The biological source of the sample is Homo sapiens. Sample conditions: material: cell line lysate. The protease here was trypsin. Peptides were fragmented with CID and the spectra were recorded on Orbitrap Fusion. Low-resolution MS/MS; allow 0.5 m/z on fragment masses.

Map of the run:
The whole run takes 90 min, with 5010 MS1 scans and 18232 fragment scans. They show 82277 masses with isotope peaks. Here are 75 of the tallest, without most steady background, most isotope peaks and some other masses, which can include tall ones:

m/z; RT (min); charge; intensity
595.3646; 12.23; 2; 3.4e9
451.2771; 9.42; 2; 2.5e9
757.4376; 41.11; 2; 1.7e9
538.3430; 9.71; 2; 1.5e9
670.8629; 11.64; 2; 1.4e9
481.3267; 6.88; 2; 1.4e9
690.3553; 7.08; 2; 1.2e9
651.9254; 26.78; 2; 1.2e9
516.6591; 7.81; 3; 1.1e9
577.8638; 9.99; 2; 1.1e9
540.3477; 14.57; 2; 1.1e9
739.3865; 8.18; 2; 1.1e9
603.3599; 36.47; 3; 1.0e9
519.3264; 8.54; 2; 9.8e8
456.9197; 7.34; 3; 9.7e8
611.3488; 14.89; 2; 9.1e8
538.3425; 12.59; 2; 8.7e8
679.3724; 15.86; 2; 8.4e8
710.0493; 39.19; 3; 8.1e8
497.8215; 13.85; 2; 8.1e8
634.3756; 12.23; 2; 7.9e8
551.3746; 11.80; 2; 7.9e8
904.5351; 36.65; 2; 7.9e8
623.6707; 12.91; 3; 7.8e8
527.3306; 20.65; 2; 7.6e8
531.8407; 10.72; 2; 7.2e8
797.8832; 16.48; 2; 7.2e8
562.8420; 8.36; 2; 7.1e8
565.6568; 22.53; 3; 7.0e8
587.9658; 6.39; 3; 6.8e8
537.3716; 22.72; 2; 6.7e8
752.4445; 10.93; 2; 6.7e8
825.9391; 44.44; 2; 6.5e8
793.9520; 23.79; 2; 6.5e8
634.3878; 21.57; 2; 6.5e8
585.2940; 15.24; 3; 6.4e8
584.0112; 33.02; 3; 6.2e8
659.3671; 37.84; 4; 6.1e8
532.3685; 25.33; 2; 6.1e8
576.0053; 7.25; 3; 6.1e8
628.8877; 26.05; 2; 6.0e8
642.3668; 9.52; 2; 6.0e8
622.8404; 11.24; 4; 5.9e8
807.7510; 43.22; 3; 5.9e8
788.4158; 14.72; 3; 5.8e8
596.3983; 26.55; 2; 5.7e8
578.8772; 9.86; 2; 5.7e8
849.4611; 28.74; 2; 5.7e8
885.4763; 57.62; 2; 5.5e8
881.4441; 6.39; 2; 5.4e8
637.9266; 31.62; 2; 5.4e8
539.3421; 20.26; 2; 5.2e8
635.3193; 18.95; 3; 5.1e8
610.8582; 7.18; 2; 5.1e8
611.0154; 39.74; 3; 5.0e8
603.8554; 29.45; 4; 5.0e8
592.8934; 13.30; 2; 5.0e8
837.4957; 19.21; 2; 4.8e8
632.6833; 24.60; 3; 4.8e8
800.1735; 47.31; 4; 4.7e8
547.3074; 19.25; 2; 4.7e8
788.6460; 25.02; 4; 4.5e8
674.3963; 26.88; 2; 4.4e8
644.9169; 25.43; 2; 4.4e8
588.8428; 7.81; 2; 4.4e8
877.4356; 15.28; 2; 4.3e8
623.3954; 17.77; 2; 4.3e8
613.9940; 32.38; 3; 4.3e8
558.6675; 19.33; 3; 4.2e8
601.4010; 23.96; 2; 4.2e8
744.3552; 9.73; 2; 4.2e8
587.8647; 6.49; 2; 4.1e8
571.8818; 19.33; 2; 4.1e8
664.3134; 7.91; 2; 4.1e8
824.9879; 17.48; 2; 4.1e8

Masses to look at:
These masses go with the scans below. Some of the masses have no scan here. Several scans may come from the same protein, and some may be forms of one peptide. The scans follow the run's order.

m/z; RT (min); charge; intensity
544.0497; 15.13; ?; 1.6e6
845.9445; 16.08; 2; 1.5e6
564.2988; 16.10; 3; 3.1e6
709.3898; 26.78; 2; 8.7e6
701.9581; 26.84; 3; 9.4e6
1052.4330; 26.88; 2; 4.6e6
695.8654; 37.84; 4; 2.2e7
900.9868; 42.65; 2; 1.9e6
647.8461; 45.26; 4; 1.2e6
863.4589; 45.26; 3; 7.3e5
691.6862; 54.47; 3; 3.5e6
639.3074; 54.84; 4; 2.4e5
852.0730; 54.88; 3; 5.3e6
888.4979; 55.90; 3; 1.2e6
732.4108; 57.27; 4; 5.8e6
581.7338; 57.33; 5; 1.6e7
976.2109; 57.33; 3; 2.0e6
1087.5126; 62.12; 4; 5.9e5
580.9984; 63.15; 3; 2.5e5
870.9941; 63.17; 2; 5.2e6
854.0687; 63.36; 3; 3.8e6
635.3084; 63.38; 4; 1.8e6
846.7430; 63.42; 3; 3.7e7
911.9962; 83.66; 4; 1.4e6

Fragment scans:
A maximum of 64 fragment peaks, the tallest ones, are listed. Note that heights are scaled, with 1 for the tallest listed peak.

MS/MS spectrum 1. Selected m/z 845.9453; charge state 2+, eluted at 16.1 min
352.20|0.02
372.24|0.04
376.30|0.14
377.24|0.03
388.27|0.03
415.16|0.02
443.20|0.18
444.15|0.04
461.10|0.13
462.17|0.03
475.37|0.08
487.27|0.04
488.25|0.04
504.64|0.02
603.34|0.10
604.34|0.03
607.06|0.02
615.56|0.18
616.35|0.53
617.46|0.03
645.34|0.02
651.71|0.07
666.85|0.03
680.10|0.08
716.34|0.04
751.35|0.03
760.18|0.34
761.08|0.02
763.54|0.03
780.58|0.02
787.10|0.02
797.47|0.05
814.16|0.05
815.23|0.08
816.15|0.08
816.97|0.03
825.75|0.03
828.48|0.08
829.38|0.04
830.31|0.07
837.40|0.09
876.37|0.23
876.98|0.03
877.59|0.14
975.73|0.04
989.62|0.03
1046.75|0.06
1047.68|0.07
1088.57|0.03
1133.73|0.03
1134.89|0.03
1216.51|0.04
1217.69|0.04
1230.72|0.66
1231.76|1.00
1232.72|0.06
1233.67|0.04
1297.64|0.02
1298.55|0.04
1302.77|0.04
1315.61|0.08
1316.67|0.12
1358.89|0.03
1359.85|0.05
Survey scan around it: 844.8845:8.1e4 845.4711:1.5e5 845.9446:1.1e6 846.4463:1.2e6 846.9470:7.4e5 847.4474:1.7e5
What each peak is: 376.30 is y1 | 475.37 is y2 | 603.34 is y3 | 716.34 is y4 | 876.37 is y5 | 989.62 is y6 | 1046.75 is y7 | 1133.73 is y8 | 1230.72 is y9 | 616.35 is y9^2 | 1358.89 is y11 | 760.18 is y12^2 | 461.10 is b5 | 645.34 is b7 | 815.23 is b9 | 1088.57 is b11 | 1216.51 is b12 | 1315.61 is b13 | 372.24 is b4-H2O | 443.20 is b5-H2O | 797.47 is b9-H2O | 1297.64 is b13-H2O | 1298.55 is b13-NH3 | 377.24 is y1 isotope | 444.15 is b5-H2O isotope | 462.17 is b5 isotope | 604.34 is y3 isotope
Top hit: TAC[Carbamidomethyl]GAPSGIC[Carbamidomethyl]LQVK[TMT6plex], probability 0.99

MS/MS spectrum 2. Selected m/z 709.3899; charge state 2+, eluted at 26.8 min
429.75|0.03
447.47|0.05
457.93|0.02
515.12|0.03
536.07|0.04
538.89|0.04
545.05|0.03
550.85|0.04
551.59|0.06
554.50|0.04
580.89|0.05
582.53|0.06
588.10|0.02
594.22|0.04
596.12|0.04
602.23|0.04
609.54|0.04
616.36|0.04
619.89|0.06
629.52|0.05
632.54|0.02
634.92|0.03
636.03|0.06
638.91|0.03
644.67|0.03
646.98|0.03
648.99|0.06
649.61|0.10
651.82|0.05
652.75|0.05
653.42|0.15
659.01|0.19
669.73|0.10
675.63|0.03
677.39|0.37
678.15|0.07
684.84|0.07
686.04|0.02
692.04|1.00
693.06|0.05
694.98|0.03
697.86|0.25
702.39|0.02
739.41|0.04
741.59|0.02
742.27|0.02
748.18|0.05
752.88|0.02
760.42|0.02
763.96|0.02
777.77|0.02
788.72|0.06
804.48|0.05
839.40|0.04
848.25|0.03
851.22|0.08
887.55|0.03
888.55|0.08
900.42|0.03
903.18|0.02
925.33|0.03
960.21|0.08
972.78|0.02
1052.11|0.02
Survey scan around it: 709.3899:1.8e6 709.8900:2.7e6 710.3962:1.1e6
What each peak is: nothing assigned
Top hit: unknown

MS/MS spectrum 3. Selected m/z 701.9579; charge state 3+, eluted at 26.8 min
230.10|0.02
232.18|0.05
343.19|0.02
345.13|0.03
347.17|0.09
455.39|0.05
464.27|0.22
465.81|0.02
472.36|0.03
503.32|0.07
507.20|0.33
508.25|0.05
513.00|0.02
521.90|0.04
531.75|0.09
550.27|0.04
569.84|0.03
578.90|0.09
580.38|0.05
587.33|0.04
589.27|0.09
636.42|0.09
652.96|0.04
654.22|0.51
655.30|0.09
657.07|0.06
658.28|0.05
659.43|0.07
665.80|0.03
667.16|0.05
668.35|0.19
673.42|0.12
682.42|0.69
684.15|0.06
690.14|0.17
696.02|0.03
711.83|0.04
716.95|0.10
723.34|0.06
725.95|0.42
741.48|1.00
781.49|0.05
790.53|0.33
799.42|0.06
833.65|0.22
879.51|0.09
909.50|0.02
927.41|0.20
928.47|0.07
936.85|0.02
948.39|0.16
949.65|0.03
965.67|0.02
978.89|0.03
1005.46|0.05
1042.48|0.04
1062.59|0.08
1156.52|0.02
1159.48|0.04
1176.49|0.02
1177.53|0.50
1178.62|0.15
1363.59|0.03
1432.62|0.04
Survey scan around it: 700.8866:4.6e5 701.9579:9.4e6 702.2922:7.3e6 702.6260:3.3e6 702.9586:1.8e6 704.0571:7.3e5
What each peak is: 232.18 is y2 | 347.17 is y3 | 507.20 is y4 | 654.22 is y5 | 741.48 is y6 | 927.41 is y7 | 464.27 is y7^2 | 1042.48 is y8 | 521.90 is y8^2 | 550.27 is y9^2 | 1156.52 is y10 | 578.90 is y10^2 | 636.42 is y11^2 | 343.19 is b1 | 472.36 is b2 | 587.33 is b3 | 833.65 is b5 | 948.39 is b6 | 1005.46 is b7 | 1062.59 is b8 | 531.75 is b8^2 | 1177.53 is b9 | 589.27 is b9^2 | 1363.59 is b10 | 682.42 is b10^2 | 725.95 is b11^2 | 799.42 is b12^2 | 879.51 is b13^2 | 936.85 is b14^2 | 965.67 is b15^2 | 723.34 is y6-H2O | 909.50 is y7-H2O | 1159.48 is b9-H2O | 580.38 is b9-H2O^2 | 673.42 is b10-H2O^2 | 1432.62 is b11-H2O | 716.95 is b11-H2O^2 | 790.53 is b12-H2O^2 | 508.25 is y4 isotope | 655.30 is y5 isotope | 928.47 is y7 isotope | 1178.62 is b9 isotope
Top hit: [TMT6plex]-IEDDMDGGDWSFC[Carbamidomethyl]DGR, probability 0.99

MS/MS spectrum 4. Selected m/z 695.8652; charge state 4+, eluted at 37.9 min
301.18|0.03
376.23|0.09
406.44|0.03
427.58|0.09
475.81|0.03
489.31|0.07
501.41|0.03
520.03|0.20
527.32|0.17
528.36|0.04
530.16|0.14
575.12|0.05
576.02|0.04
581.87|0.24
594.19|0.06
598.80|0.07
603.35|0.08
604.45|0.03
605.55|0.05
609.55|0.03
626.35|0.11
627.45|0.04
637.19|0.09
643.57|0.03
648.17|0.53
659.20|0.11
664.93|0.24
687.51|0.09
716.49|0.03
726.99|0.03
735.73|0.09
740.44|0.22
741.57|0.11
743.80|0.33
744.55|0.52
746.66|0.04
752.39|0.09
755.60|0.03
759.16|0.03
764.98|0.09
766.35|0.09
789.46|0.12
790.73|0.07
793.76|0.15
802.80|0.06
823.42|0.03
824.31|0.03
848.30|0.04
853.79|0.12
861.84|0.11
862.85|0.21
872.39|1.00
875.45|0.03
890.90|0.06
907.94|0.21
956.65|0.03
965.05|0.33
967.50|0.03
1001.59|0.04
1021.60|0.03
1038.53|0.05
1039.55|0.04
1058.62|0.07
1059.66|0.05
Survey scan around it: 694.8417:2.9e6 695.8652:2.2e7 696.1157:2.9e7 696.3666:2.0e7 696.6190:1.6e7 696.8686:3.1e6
What each peak is: nothing assigned
Top hit: no confident match

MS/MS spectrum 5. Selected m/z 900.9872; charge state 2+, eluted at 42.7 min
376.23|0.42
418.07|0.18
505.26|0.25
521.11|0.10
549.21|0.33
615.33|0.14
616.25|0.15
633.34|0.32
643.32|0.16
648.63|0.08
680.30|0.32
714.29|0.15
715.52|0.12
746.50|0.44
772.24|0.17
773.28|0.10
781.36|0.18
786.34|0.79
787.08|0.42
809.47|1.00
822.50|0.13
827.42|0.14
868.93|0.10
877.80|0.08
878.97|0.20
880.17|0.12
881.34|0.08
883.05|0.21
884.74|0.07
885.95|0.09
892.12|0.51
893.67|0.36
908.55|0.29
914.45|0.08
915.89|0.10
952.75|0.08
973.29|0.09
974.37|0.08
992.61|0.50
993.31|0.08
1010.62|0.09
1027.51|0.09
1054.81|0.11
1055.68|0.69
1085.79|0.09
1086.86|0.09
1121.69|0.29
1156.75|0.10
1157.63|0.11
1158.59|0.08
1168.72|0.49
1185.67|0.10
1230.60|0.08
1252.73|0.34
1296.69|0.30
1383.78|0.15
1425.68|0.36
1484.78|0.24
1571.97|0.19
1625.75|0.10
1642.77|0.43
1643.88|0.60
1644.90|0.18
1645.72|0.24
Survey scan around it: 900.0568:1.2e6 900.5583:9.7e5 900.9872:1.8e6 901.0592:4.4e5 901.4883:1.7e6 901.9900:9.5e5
What each peak is: 376.23 is y1 | 505.26 is y2 | 633.34 is y3 | 746.50 is y4 | 893.67 is y5 | 992.61 is y6 | 1121.69 is y7 | 1252.73 is y8 | 1383.78 is y9 | 1484.78 is y10 | 418.07 is b2 | 549.21 is b3 | 680.30 is b4 | 809.47 is b5 | 908.55 is b6 | 1055.68 is b7 | 1168.72 is b8 | 1296.69 is b9 | 1425.68 is b10 | 615.33 is y3-H2O | 1027.51 is a7 | 892.12 is precursor-H2O^2
Top hit: [TMT6plex]-STMMEVFLQEK[TMT6plex], probability 0.99

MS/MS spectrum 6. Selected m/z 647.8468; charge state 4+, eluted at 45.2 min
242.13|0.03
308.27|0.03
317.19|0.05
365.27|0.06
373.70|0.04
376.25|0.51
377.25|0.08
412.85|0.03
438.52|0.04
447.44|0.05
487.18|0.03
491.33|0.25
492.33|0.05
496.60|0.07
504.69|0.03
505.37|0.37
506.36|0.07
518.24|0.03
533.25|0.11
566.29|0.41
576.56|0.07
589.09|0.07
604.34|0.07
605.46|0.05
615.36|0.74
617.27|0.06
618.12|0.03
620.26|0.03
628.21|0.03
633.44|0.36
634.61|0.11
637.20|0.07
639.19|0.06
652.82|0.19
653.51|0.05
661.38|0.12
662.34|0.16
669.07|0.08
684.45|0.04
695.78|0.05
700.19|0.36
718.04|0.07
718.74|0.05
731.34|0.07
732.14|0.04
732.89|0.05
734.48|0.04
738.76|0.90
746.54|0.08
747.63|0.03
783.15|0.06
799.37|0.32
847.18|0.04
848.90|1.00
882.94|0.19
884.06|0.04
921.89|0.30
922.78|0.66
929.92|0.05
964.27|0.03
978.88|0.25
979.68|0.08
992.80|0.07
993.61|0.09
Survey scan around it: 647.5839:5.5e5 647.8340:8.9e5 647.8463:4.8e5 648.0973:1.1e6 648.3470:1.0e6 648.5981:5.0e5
Relative to scan 5, the neutral mass is about 787.40 Da heavier. Recurring here: scan 5's y1, y2, y3 and y4.
What each peak is: 376.25 is y1 | 505.37 is y2 | 633.44 is y3 | 746.54 is y4 | 669.07 is b10^2 | 799.37 is b12^2 | 848.90 is b13^2 | 921.89 is b14^2 | 978.88 is b15^2 | 993.61 is y15-H2O^2 | 377.25 is y1 isotope | 506.36 is y2 isotope | 634.61 is y3 isotope | 747.63 is y4 isotope
Top hit: [TMT6plex]-RQAFTPSSTMMEVFLQEK[TMT6plex], probability 0.99

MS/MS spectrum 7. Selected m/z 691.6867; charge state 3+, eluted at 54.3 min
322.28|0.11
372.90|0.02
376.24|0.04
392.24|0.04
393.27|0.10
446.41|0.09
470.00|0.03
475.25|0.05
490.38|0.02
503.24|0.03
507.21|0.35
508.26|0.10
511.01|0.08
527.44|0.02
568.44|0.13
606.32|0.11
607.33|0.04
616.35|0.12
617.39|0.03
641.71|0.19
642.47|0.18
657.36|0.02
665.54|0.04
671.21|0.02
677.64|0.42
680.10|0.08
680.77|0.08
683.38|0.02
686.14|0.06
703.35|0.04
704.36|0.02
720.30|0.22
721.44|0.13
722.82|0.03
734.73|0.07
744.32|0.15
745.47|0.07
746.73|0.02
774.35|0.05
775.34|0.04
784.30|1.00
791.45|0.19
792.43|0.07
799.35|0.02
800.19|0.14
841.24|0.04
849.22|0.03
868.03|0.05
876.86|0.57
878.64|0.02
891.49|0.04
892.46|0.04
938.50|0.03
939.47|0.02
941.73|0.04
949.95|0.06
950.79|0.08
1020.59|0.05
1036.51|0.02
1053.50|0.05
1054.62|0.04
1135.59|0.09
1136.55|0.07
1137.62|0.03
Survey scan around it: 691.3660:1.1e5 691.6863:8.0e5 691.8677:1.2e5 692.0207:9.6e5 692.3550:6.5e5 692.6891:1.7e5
What each peak is: 322.28 is y2 | 393.27 is y3 | 507.21 is y4 | 606.32 is y5 | 720.30 is y6 | 791.45 is y7 | 938.50 is y8 | 1053.50 is y9 | 665.54 is y11^2 | 503.24 is b2 | 616.35 is b3 | 744.32 is b4 | 891.49 is b5 | 446.41 is b5^2 | 1020.59 is b6 | 1135.59 is b7 | 568.44 is b7^2 | 641.71 is b8^2 | 677.64 is b9^2 | 784.30 is b11^2 | 876.86 is b13^2 | 949.95 is b14^2 | 703.35 is y6-NH3 | 475.25 is a2 | 508.26 is y4 isotope | 607.33 is y5 isotope | 617.39 is b3 isotope | 704.36 is y6-NH3 isotope | 721.44 is y6 isotope | 745.47 is b4 isotope | 792.43 is y7 isotope | 939.47 is y8 isotope | 1054.62 is y9 isotope | 1136.55 is b7 isotope
Top hit: [TMT6plex]-C[Carbamidomethyl]LIQFEDFANVNAFR, probability 0.99

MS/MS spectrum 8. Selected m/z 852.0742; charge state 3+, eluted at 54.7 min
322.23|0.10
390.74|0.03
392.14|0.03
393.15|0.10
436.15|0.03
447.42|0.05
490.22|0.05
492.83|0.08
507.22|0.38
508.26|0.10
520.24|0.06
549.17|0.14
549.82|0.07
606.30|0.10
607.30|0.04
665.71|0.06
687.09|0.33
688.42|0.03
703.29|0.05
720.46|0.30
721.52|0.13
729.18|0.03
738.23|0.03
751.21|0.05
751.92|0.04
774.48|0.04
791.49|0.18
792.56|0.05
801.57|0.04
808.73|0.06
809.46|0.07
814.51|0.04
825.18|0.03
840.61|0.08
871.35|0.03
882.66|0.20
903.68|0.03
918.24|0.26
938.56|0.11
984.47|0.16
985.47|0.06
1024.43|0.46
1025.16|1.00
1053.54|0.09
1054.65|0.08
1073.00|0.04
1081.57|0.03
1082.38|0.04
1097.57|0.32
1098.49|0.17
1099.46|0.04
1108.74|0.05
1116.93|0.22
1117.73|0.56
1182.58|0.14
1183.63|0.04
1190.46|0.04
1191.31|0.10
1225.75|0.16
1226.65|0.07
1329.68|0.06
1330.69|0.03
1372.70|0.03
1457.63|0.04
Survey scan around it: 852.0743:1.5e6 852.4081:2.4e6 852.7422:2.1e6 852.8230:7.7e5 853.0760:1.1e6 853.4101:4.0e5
Compared with scan 7, the neutral mass is about 481.16 Da heavier. The peaks in common include scan 7's y2, y4, y5, y6, y7, y8 and y9. Shifted by that mass, divided by the ion's charge: that scan's b2 to 984.47 (b6 here), b3 to 1097.57 (b7 here), b4 to 1225.75 (b8 here), b5 to 1372.70 (b9 here), b5^2 to 687.09 (b9^2 here).
What each peak is: 322.23 is y2 | 507.22 is y4 | 606.30 is y5 | 720.46 is y6 | 791.49 is y7 | 938.56 is y8 | 1053.54 is y9 | 1182.58 is y10 | 1329.68 is y11 | 1457.63 is y12 | 871.35 is b5 | 984.47 is b6 | 492.83 is b6^2 | 1097.57 is b7 | 1225.75 is b8 | 1372.70 is b9 | 687.09 is b9^2 | 882.66 is b12^2 | 918.24 is b13^2 | 1024.43 is b15^2 | 1116.93 is b17^2 | 490.22 is y4-NH3 | 703.29 is y6-NH3 | 774.48 is y7-NH3 | 393.15 is y3 or b1 | 508.26 is y4 isotope | 607.30 is y5 isotope | 721.52 is y6 isotope | 792.56 is y7 isotope | 985.47 is b6 isotope | 1054.65 is y9 isotope | 1098.49 is b7 isotope | 1183.63 is y10 isotope | 1226.65 is b8 isotope | 1330.69 is y11 isotope
Top hit: [TMT6plex]-YGM[Oxidation]NC[Carbamidomethyl]LIQFEDFANVNAFR, probability 0.99

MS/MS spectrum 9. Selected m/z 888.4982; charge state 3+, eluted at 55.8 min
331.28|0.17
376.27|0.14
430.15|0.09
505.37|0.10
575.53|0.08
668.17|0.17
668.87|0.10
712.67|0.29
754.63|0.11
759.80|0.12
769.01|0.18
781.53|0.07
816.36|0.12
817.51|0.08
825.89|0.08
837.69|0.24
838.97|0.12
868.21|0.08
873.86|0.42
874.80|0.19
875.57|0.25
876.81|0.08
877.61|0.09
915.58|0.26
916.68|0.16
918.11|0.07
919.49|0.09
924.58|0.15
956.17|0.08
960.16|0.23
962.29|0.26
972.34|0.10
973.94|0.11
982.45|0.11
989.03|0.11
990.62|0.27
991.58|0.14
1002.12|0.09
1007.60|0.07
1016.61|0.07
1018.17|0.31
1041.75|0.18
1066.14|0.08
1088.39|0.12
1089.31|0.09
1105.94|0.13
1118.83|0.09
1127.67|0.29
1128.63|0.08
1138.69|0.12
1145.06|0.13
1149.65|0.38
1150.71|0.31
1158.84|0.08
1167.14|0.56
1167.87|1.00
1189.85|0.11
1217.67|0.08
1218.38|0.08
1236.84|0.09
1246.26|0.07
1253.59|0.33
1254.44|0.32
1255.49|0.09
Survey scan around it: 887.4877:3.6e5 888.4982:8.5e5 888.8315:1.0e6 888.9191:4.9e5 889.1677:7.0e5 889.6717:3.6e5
What each peak is: 376.27 is y1 | 915.58 is y6 | 1149.65 is y8 | 575.53 is y8^2 | 837.69 is y13^2 | 1118.83 is y19^2 | 1167.14 is y20^2 | 331.28 is b1 | 919.49 is b7 | 990.62 is b8 | 924.58 is b16^2 | 1088.39 is b19^2 | 1066.14 is y18-H2O^2 | 991.58 is b8 isotope | 1150.71 is y8 isotope
Top hit: [TMT6plex]-TPSFGISAPQVSIPDVNVNLK[TMT6plex] with a sodium ion in place of a proton (+21.982 Da); the site is not settled, probability 0.40

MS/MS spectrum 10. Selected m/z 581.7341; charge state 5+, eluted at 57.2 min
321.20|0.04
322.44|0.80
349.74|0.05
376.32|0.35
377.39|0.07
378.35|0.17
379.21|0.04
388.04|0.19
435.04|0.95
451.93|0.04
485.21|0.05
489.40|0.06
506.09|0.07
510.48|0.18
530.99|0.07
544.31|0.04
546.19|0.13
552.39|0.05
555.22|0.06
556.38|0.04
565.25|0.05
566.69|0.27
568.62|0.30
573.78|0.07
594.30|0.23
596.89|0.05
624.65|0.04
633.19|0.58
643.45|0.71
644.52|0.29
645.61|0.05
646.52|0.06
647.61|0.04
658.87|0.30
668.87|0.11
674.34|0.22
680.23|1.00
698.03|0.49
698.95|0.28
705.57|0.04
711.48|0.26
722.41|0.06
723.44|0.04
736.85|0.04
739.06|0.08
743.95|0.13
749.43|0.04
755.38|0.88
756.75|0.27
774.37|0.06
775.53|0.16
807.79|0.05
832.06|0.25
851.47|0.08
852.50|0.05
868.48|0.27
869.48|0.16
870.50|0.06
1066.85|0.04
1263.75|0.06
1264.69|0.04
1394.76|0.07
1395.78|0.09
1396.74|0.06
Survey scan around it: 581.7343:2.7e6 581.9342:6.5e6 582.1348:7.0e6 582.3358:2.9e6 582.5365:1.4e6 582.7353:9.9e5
What each peak is: 376.32 is y1 | 489.40 is y2 | 546.19 is y3 | 643.45 is y4 | 322.44 is y4^2 | 774.37 is y5 | 388.04 is y5^2 | 451.93 is y6^2 | 565.25 is y8^2 | 594.30 is y9^2 | 485.21 is b3 | 755.38 is b7 | 378.35 is b7^2 | 868.48 is b8 | 435.04 is b8^2 | 646.52 is b13^2 | 739.06 is b15^2 | 680.23 is b6-H2O | 377.39 is y1 isotope | 644.52 is y4 isotope | 869.48 is b8 isotope
Top hit: [TMT6plex]-GPTVGGGLPGIGVQGLEGNLQMPGIK[TMT6plex], probability 0.99

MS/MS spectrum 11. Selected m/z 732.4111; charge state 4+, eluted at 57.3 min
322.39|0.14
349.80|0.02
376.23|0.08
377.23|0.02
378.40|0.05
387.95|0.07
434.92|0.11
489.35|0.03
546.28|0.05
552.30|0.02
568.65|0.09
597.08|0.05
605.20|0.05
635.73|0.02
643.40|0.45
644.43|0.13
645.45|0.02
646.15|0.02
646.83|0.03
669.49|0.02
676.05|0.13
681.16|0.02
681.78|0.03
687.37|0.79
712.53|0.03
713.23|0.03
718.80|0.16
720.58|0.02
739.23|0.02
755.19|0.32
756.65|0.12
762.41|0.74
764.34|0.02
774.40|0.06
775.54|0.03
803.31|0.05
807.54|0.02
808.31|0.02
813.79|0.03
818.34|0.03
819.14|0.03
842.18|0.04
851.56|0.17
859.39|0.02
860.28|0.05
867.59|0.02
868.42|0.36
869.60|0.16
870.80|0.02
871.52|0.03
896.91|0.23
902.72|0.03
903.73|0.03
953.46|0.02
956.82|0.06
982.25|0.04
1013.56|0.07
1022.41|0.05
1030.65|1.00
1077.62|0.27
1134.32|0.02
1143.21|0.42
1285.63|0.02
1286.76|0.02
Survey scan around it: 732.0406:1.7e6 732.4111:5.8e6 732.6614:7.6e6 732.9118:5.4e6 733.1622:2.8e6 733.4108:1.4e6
Compared with scan 10, the neutral mass is about 21.98 Da heavier. Shared peaks include scan 10's b8, b8^2, y1, y2, y3, y4, y4^2 and y5.
What each peak is: 376.23 is y1 | 489.35 is y2 | 546.28 is y3 | 643.40 is y4 | 322.39 is y4^2 | 774.40 is y5 | 818.34 is y13^2 | 896.91 is y15^2 | 755.19 is b7 | 868.42 is b8 | 434.92 is b8^2 | 1022.41 is b10 | 377.23 is y1 isotope | 644.43 is y4 isotope | 775.54 is y5 isotope | 869.60 is b8 isotope
Top hit: [TMT6plex]-GPTVGGGLPGIGVQGLEGNLQMPGIK[TMT6plex] + a sodium ion in place of a proton (+21.982 Da) (site open), probability 0.90

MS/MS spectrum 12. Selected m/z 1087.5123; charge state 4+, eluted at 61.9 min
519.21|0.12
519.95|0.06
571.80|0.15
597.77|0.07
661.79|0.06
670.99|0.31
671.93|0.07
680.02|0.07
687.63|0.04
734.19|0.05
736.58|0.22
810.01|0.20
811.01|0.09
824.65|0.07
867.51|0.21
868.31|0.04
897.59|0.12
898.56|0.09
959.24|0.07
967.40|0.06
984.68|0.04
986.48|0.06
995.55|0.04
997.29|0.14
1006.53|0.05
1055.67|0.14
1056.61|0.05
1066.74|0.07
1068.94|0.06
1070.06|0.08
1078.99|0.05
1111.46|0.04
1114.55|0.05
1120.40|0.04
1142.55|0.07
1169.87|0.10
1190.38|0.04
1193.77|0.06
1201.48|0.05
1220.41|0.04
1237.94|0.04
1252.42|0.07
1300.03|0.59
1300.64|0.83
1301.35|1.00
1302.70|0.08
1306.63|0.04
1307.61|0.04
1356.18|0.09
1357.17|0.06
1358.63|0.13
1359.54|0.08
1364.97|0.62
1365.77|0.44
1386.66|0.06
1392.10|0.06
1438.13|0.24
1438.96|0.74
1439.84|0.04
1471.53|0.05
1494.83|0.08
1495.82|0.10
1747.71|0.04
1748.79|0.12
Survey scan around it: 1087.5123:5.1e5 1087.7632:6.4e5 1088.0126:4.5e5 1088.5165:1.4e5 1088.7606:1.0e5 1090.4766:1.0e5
What each peak is: 824.65 is y15^2 | 995.55 is y19^2 | 1300.03 is y24^2 | 867.51 is y24^3 | 1364.97 is y25^2 | 1438.13 is y26^2 | 1494.83 is y27^2 | 997.29 is y27^3 | 897.59 is b5 | 984.68 is b6 | 1055.67 is b7 | 1142.55 is b8 | 571.80 is b8^2 | 1358.63 is b10 | 736.58 is b11^2 | 810.01 is b12^2 | 1169.87 is y22^2 or b18-H2O^2 | 1056.61 is b7 isotope | 1359.54 is b10 isotope
Top hit: [TMT6plex]-LEDFYSASSELFEPYYGEGGIDGDGDITRPENISAFR with an M+1 precursor, probability 0.90

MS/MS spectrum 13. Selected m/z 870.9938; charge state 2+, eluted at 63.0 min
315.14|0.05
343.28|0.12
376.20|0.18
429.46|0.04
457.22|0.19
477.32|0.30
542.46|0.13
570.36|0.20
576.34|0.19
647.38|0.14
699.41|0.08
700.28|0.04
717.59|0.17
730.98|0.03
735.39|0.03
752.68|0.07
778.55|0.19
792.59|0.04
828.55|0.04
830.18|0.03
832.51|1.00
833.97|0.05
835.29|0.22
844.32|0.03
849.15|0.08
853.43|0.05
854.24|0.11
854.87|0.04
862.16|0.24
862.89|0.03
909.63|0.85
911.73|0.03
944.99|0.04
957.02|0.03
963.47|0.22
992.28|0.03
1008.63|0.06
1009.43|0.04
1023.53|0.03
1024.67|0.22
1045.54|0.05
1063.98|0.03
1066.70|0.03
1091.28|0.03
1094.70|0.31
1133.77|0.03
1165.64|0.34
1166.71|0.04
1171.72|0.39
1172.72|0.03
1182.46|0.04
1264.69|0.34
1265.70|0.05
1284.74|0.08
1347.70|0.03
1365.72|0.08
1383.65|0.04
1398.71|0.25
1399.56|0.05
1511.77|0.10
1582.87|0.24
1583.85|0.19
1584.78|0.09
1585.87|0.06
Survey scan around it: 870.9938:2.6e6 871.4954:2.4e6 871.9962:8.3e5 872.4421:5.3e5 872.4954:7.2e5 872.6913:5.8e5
What each peak is: 376.20 is y1 | 477.32 is y2 | 576.34 is y3 | 647.38 is y4 | 778.55 is y5 | 909.63 is y6 | 1024.67 is y7 | 1171.72 is y8 | 1284.74 is y9 | 1398.71 is y10 | 343.28 is b1 | 457.22 is b2 | 570.36 is b3 | 717.59 is b4 | 832.51 is b5 | 963.47 is b6 | 1094.70 is b7 | 1165.64 is b8 | 1264.69 is b9 | 1365.72 is b10 | 699.41 is b4-H2O | 1347.70 is b10-H2O | 315.14 is a1 | 429.46 is a2 | 542.46 is a3 | 862.16 is precursor-H2O^2 | 700.28 is b4-H2O isotope | 1166.71 is b8 isotope | 1172.72 is y8 isotope | 1265.70 is b9 isotope | 1399.56 is y10 isotope
Top hit: [TMT6plex]-LNIFDMMAVTK[TMT6plex], probability 0.99

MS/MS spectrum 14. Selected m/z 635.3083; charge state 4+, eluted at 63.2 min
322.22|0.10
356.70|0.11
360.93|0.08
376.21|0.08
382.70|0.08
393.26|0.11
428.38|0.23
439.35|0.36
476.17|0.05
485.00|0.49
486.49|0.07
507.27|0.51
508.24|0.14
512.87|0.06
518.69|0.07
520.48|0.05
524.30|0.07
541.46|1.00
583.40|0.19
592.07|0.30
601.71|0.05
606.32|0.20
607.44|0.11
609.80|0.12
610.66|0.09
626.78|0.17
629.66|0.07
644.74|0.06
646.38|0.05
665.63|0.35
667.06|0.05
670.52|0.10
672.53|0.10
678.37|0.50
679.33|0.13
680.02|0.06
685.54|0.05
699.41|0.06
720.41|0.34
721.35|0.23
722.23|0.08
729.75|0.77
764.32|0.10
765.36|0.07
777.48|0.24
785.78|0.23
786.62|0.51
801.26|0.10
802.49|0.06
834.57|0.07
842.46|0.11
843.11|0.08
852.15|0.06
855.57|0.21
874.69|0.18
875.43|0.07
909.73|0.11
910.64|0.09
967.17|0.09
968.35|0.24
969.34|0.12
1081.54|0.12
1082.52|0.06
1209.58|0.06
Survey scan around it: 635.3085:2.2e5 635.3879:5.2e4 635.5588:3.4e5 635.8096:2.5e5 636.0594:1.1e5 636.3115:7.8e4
Against scan 8, this peptide measures about 16.00 Da lighter. The peaks in common include scan 8's y2, y4, y5 and y6. Shifted by that mass, divided by the ion's charge: that scan's b6 to 968.35, b6^2 to 485.00, b7 to 1081.54, b8 to 1209.58, b12^2 to 874.69.
What each peak is: 322.22 is y2 | 507.27 is y4 | 606.32 is y5 | 720.41 is y6 | 360.93 is y6^2 | 592.07 is y10^2 | 665.63 is y11^2 | 729.75 is y12^2 | 785.78 is y13^2 | 842.46 is y14^2 | 428.38 is b5^2 | 968.35 is b6 | 485.00 is b6^2 | 1081.54 is b7 | 541.46 is b7^2 | 1209.58 is b8 | 801.26 is b11^2 | 874.69 is b12^2 | 967.17 is b14^2 | 376.21 is y3-NH3 | 393.26 is y3 or b1 | 508.24 is y4 isotope | 969.34 is b6 isotope | 1082.52 is b7 isotope
Top hit: [TMT6plex]-YGMNC[Carbamidomethyl]LIQFEDFANVNAFR, probability 0.99

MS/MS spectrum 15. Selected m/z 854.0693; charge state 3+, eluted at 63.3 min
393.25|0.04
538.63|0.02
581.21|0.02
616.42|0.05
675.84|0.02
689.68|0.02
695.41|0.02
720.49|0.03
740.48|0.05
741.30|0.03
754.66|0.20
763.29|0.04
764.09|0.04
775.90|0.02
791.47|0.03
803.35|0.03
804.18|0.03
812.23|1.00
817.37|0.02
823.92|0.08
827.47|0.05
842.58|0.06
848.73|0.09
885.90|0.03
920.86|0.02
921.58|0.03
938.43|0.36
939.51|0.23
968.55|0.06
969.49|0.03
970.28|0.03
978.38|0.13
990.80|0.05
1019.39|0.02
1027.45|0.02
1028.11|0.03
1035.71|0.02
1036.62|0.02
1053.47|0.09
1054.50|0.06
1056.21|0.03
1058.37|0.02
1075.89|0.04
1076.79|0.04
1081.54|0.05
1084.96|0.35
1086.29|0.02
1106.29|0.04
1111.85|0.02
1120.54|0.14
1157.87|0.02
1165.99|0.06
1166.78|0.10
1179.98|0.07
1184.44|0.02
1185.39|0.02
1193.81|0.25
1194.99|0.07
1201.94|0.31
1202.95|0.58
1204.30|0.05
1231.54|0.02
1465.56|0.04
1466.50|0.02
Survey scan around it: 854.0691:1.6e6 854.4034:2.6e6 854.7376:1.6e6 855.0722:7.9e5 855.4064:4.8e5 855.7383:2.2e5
Compared with scan 14, this peptide measures about 21.98 Da heavier. Shared peaks include that scan's b6, b7 and y6. Shifted by that mass, divided by the ion's charge: that scan's b11^2 to 812.23, b14^2 to 978.38, y12^2 to 740.48.
What each peak is: 720.49 is y6 | 791.47 is y7 | 938.43 is y8 | 740.48 is y12^2 | 1056.21 is y17^2 | 581.21 is b3 | 695.41 is b4 | 968.55 is b6 | 1081.54 is b7 | 812.23 is b11^2 | 920.86 is b13^2 | 978.38 is b14^2 | 1193.81 is b18^2 | 1053.47 is a7 | 1084.96 is y18^2 or b16^2 | 939.51 is y8 isotope | 969.49 is b6 isotope
Top hit: [TMT6plex]-YGMNC[Carbamidomethyl]LIQFEDFANVNAFR with a sodium ion in place of a proton (+21.982 Da) (unlocalised), probability 0.90

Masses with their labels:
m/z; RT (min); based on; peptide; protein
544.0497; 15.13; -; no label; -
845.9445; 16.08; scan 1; TAC[Carbamidomethyl]GAPSGIC[Carbamidomethyl]LQVK[TMT6plex]; ITGA6
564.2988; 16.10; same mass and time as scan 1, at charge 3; TAC[Carbamidomethyl]GAPSGIC[Carbamidomethyl]LQVK[TMT6plex]; ITGA6
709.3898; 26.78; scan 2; no label; -
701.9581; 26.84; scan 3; [TMT6plex]-IEDDMDGGDWSFC[Carbamidomethyl]DGR; ITGA6
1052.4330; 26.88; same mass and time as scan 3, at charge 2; [TMT6plex]-IEDDMDGGDWSFC[Carbamidomethyl]DGR; ITGA6
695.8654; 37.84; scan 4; no label; -
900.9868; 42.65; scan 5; [TMT6plex]-STMMEVFLQEK[TMT6plex]; UBAP2L
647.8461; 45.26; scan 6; [TMT6plex]-RQAFTPSSTMMEVFLQEK[TMT6plex]; UBAP2L
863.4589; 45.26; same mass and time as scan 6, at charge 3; [TMT6plex]-RQAFTPSSTMMEVFLQEK[TMT6plex]; UBAP2L
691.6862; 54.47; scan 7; [TMT6plex]-C[Carbamidomethyl]LIQFEDFANVNAFR; ME1
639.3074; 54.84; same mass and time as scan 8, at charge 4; [TMT6plex]-YGM[Oxidation]NC[Carbamidomethyl]LIQFEDFANVNAFR; ME1
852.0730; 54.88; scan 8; [TMT6plex]-YGM[Oxidation]NC[Carbamidomethyl]LIQFEDFANVNAFR; ME1
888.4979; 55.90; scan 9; [TMT6plex]-TPSFGISAPQVSIPDVNVNLK[TMT6plex] plus a sodium ion in place of a proton (+21.982 Da), site not determined (only a guess); AHNAK, if the peptide is right
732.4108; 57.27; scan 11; [TMT6plex]-GPTVGGGLPGIGVQGLEGNLQMPGIK[TMT6plex], carrying a sodium ion in place of a proton (+21.982 Da) at an undetermined site; AHNAK
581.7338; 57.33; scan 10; [TMT6plex]-GPTVGGGLPGIGVQGLEGNLQMPGIK[TMT6plex]; AHNAK
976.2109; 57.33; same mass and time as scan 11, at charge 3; [TMT6plex]-GPTVGGGLPGIGVQGLEGNLQMPGIK[TMT6plex] and a sodium ion in place of a proton (+21.982 Da), position not fixed by the fragments; AHNAK
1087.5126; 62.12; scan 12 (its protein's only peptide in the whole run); [TMT6plex]-LEDFYSASSELFEPYYGEGGIDGDGDITRPENISAFR with an M+1 precursor; CMTR1 (rests on one peptide)
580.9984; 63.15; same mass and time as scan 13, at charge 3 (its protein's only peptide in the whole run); [TMT6plex]-LNIFDMMAVTK[TMT6plex]; MRPS31 (rests on one peptide)
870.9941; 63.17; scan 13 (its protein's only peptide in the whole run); [TMT6plex]-LNIFDMMAVTK[TMT6plex]; MRPS31 (rests on one peptide)
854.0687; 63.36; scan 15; [TMT6plex]-YGMNC[Carbamidomethyl]LIQFEDFANVNAFR + a sodium ion in place of a proton (+21.982 Da) (site open); ME1
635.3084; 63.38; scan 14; [TMT6plex]-YGMNC[Carbamidomethyl]LIQFEDFANVNAFR; ME1
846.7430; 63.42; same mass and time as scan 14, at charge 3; [TMT6plex]-YGMNC[Carbamidomethyl]LIQFEDFANVNAFR; ME1
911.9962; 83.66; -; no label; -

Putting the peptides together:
- Scans 1 and 3: 2 peptides of Integrin alpha-6 (ITGA6, P23229). These scans cover residues 163-178 and 526-539 of its 1130 residues.
- Scans 5 and 6: 2 peptides of Ubiquitin-associated protein 2-like (UBAP2L, Q14157). These scans cover residues 421-438 of its 1087 residues.
- Scans 7, 8, 14 and 15: 2 peptides of NADP-dependent malic enzyme (ME1, P48163). These scans cover residues 236-254 of its 572 residues.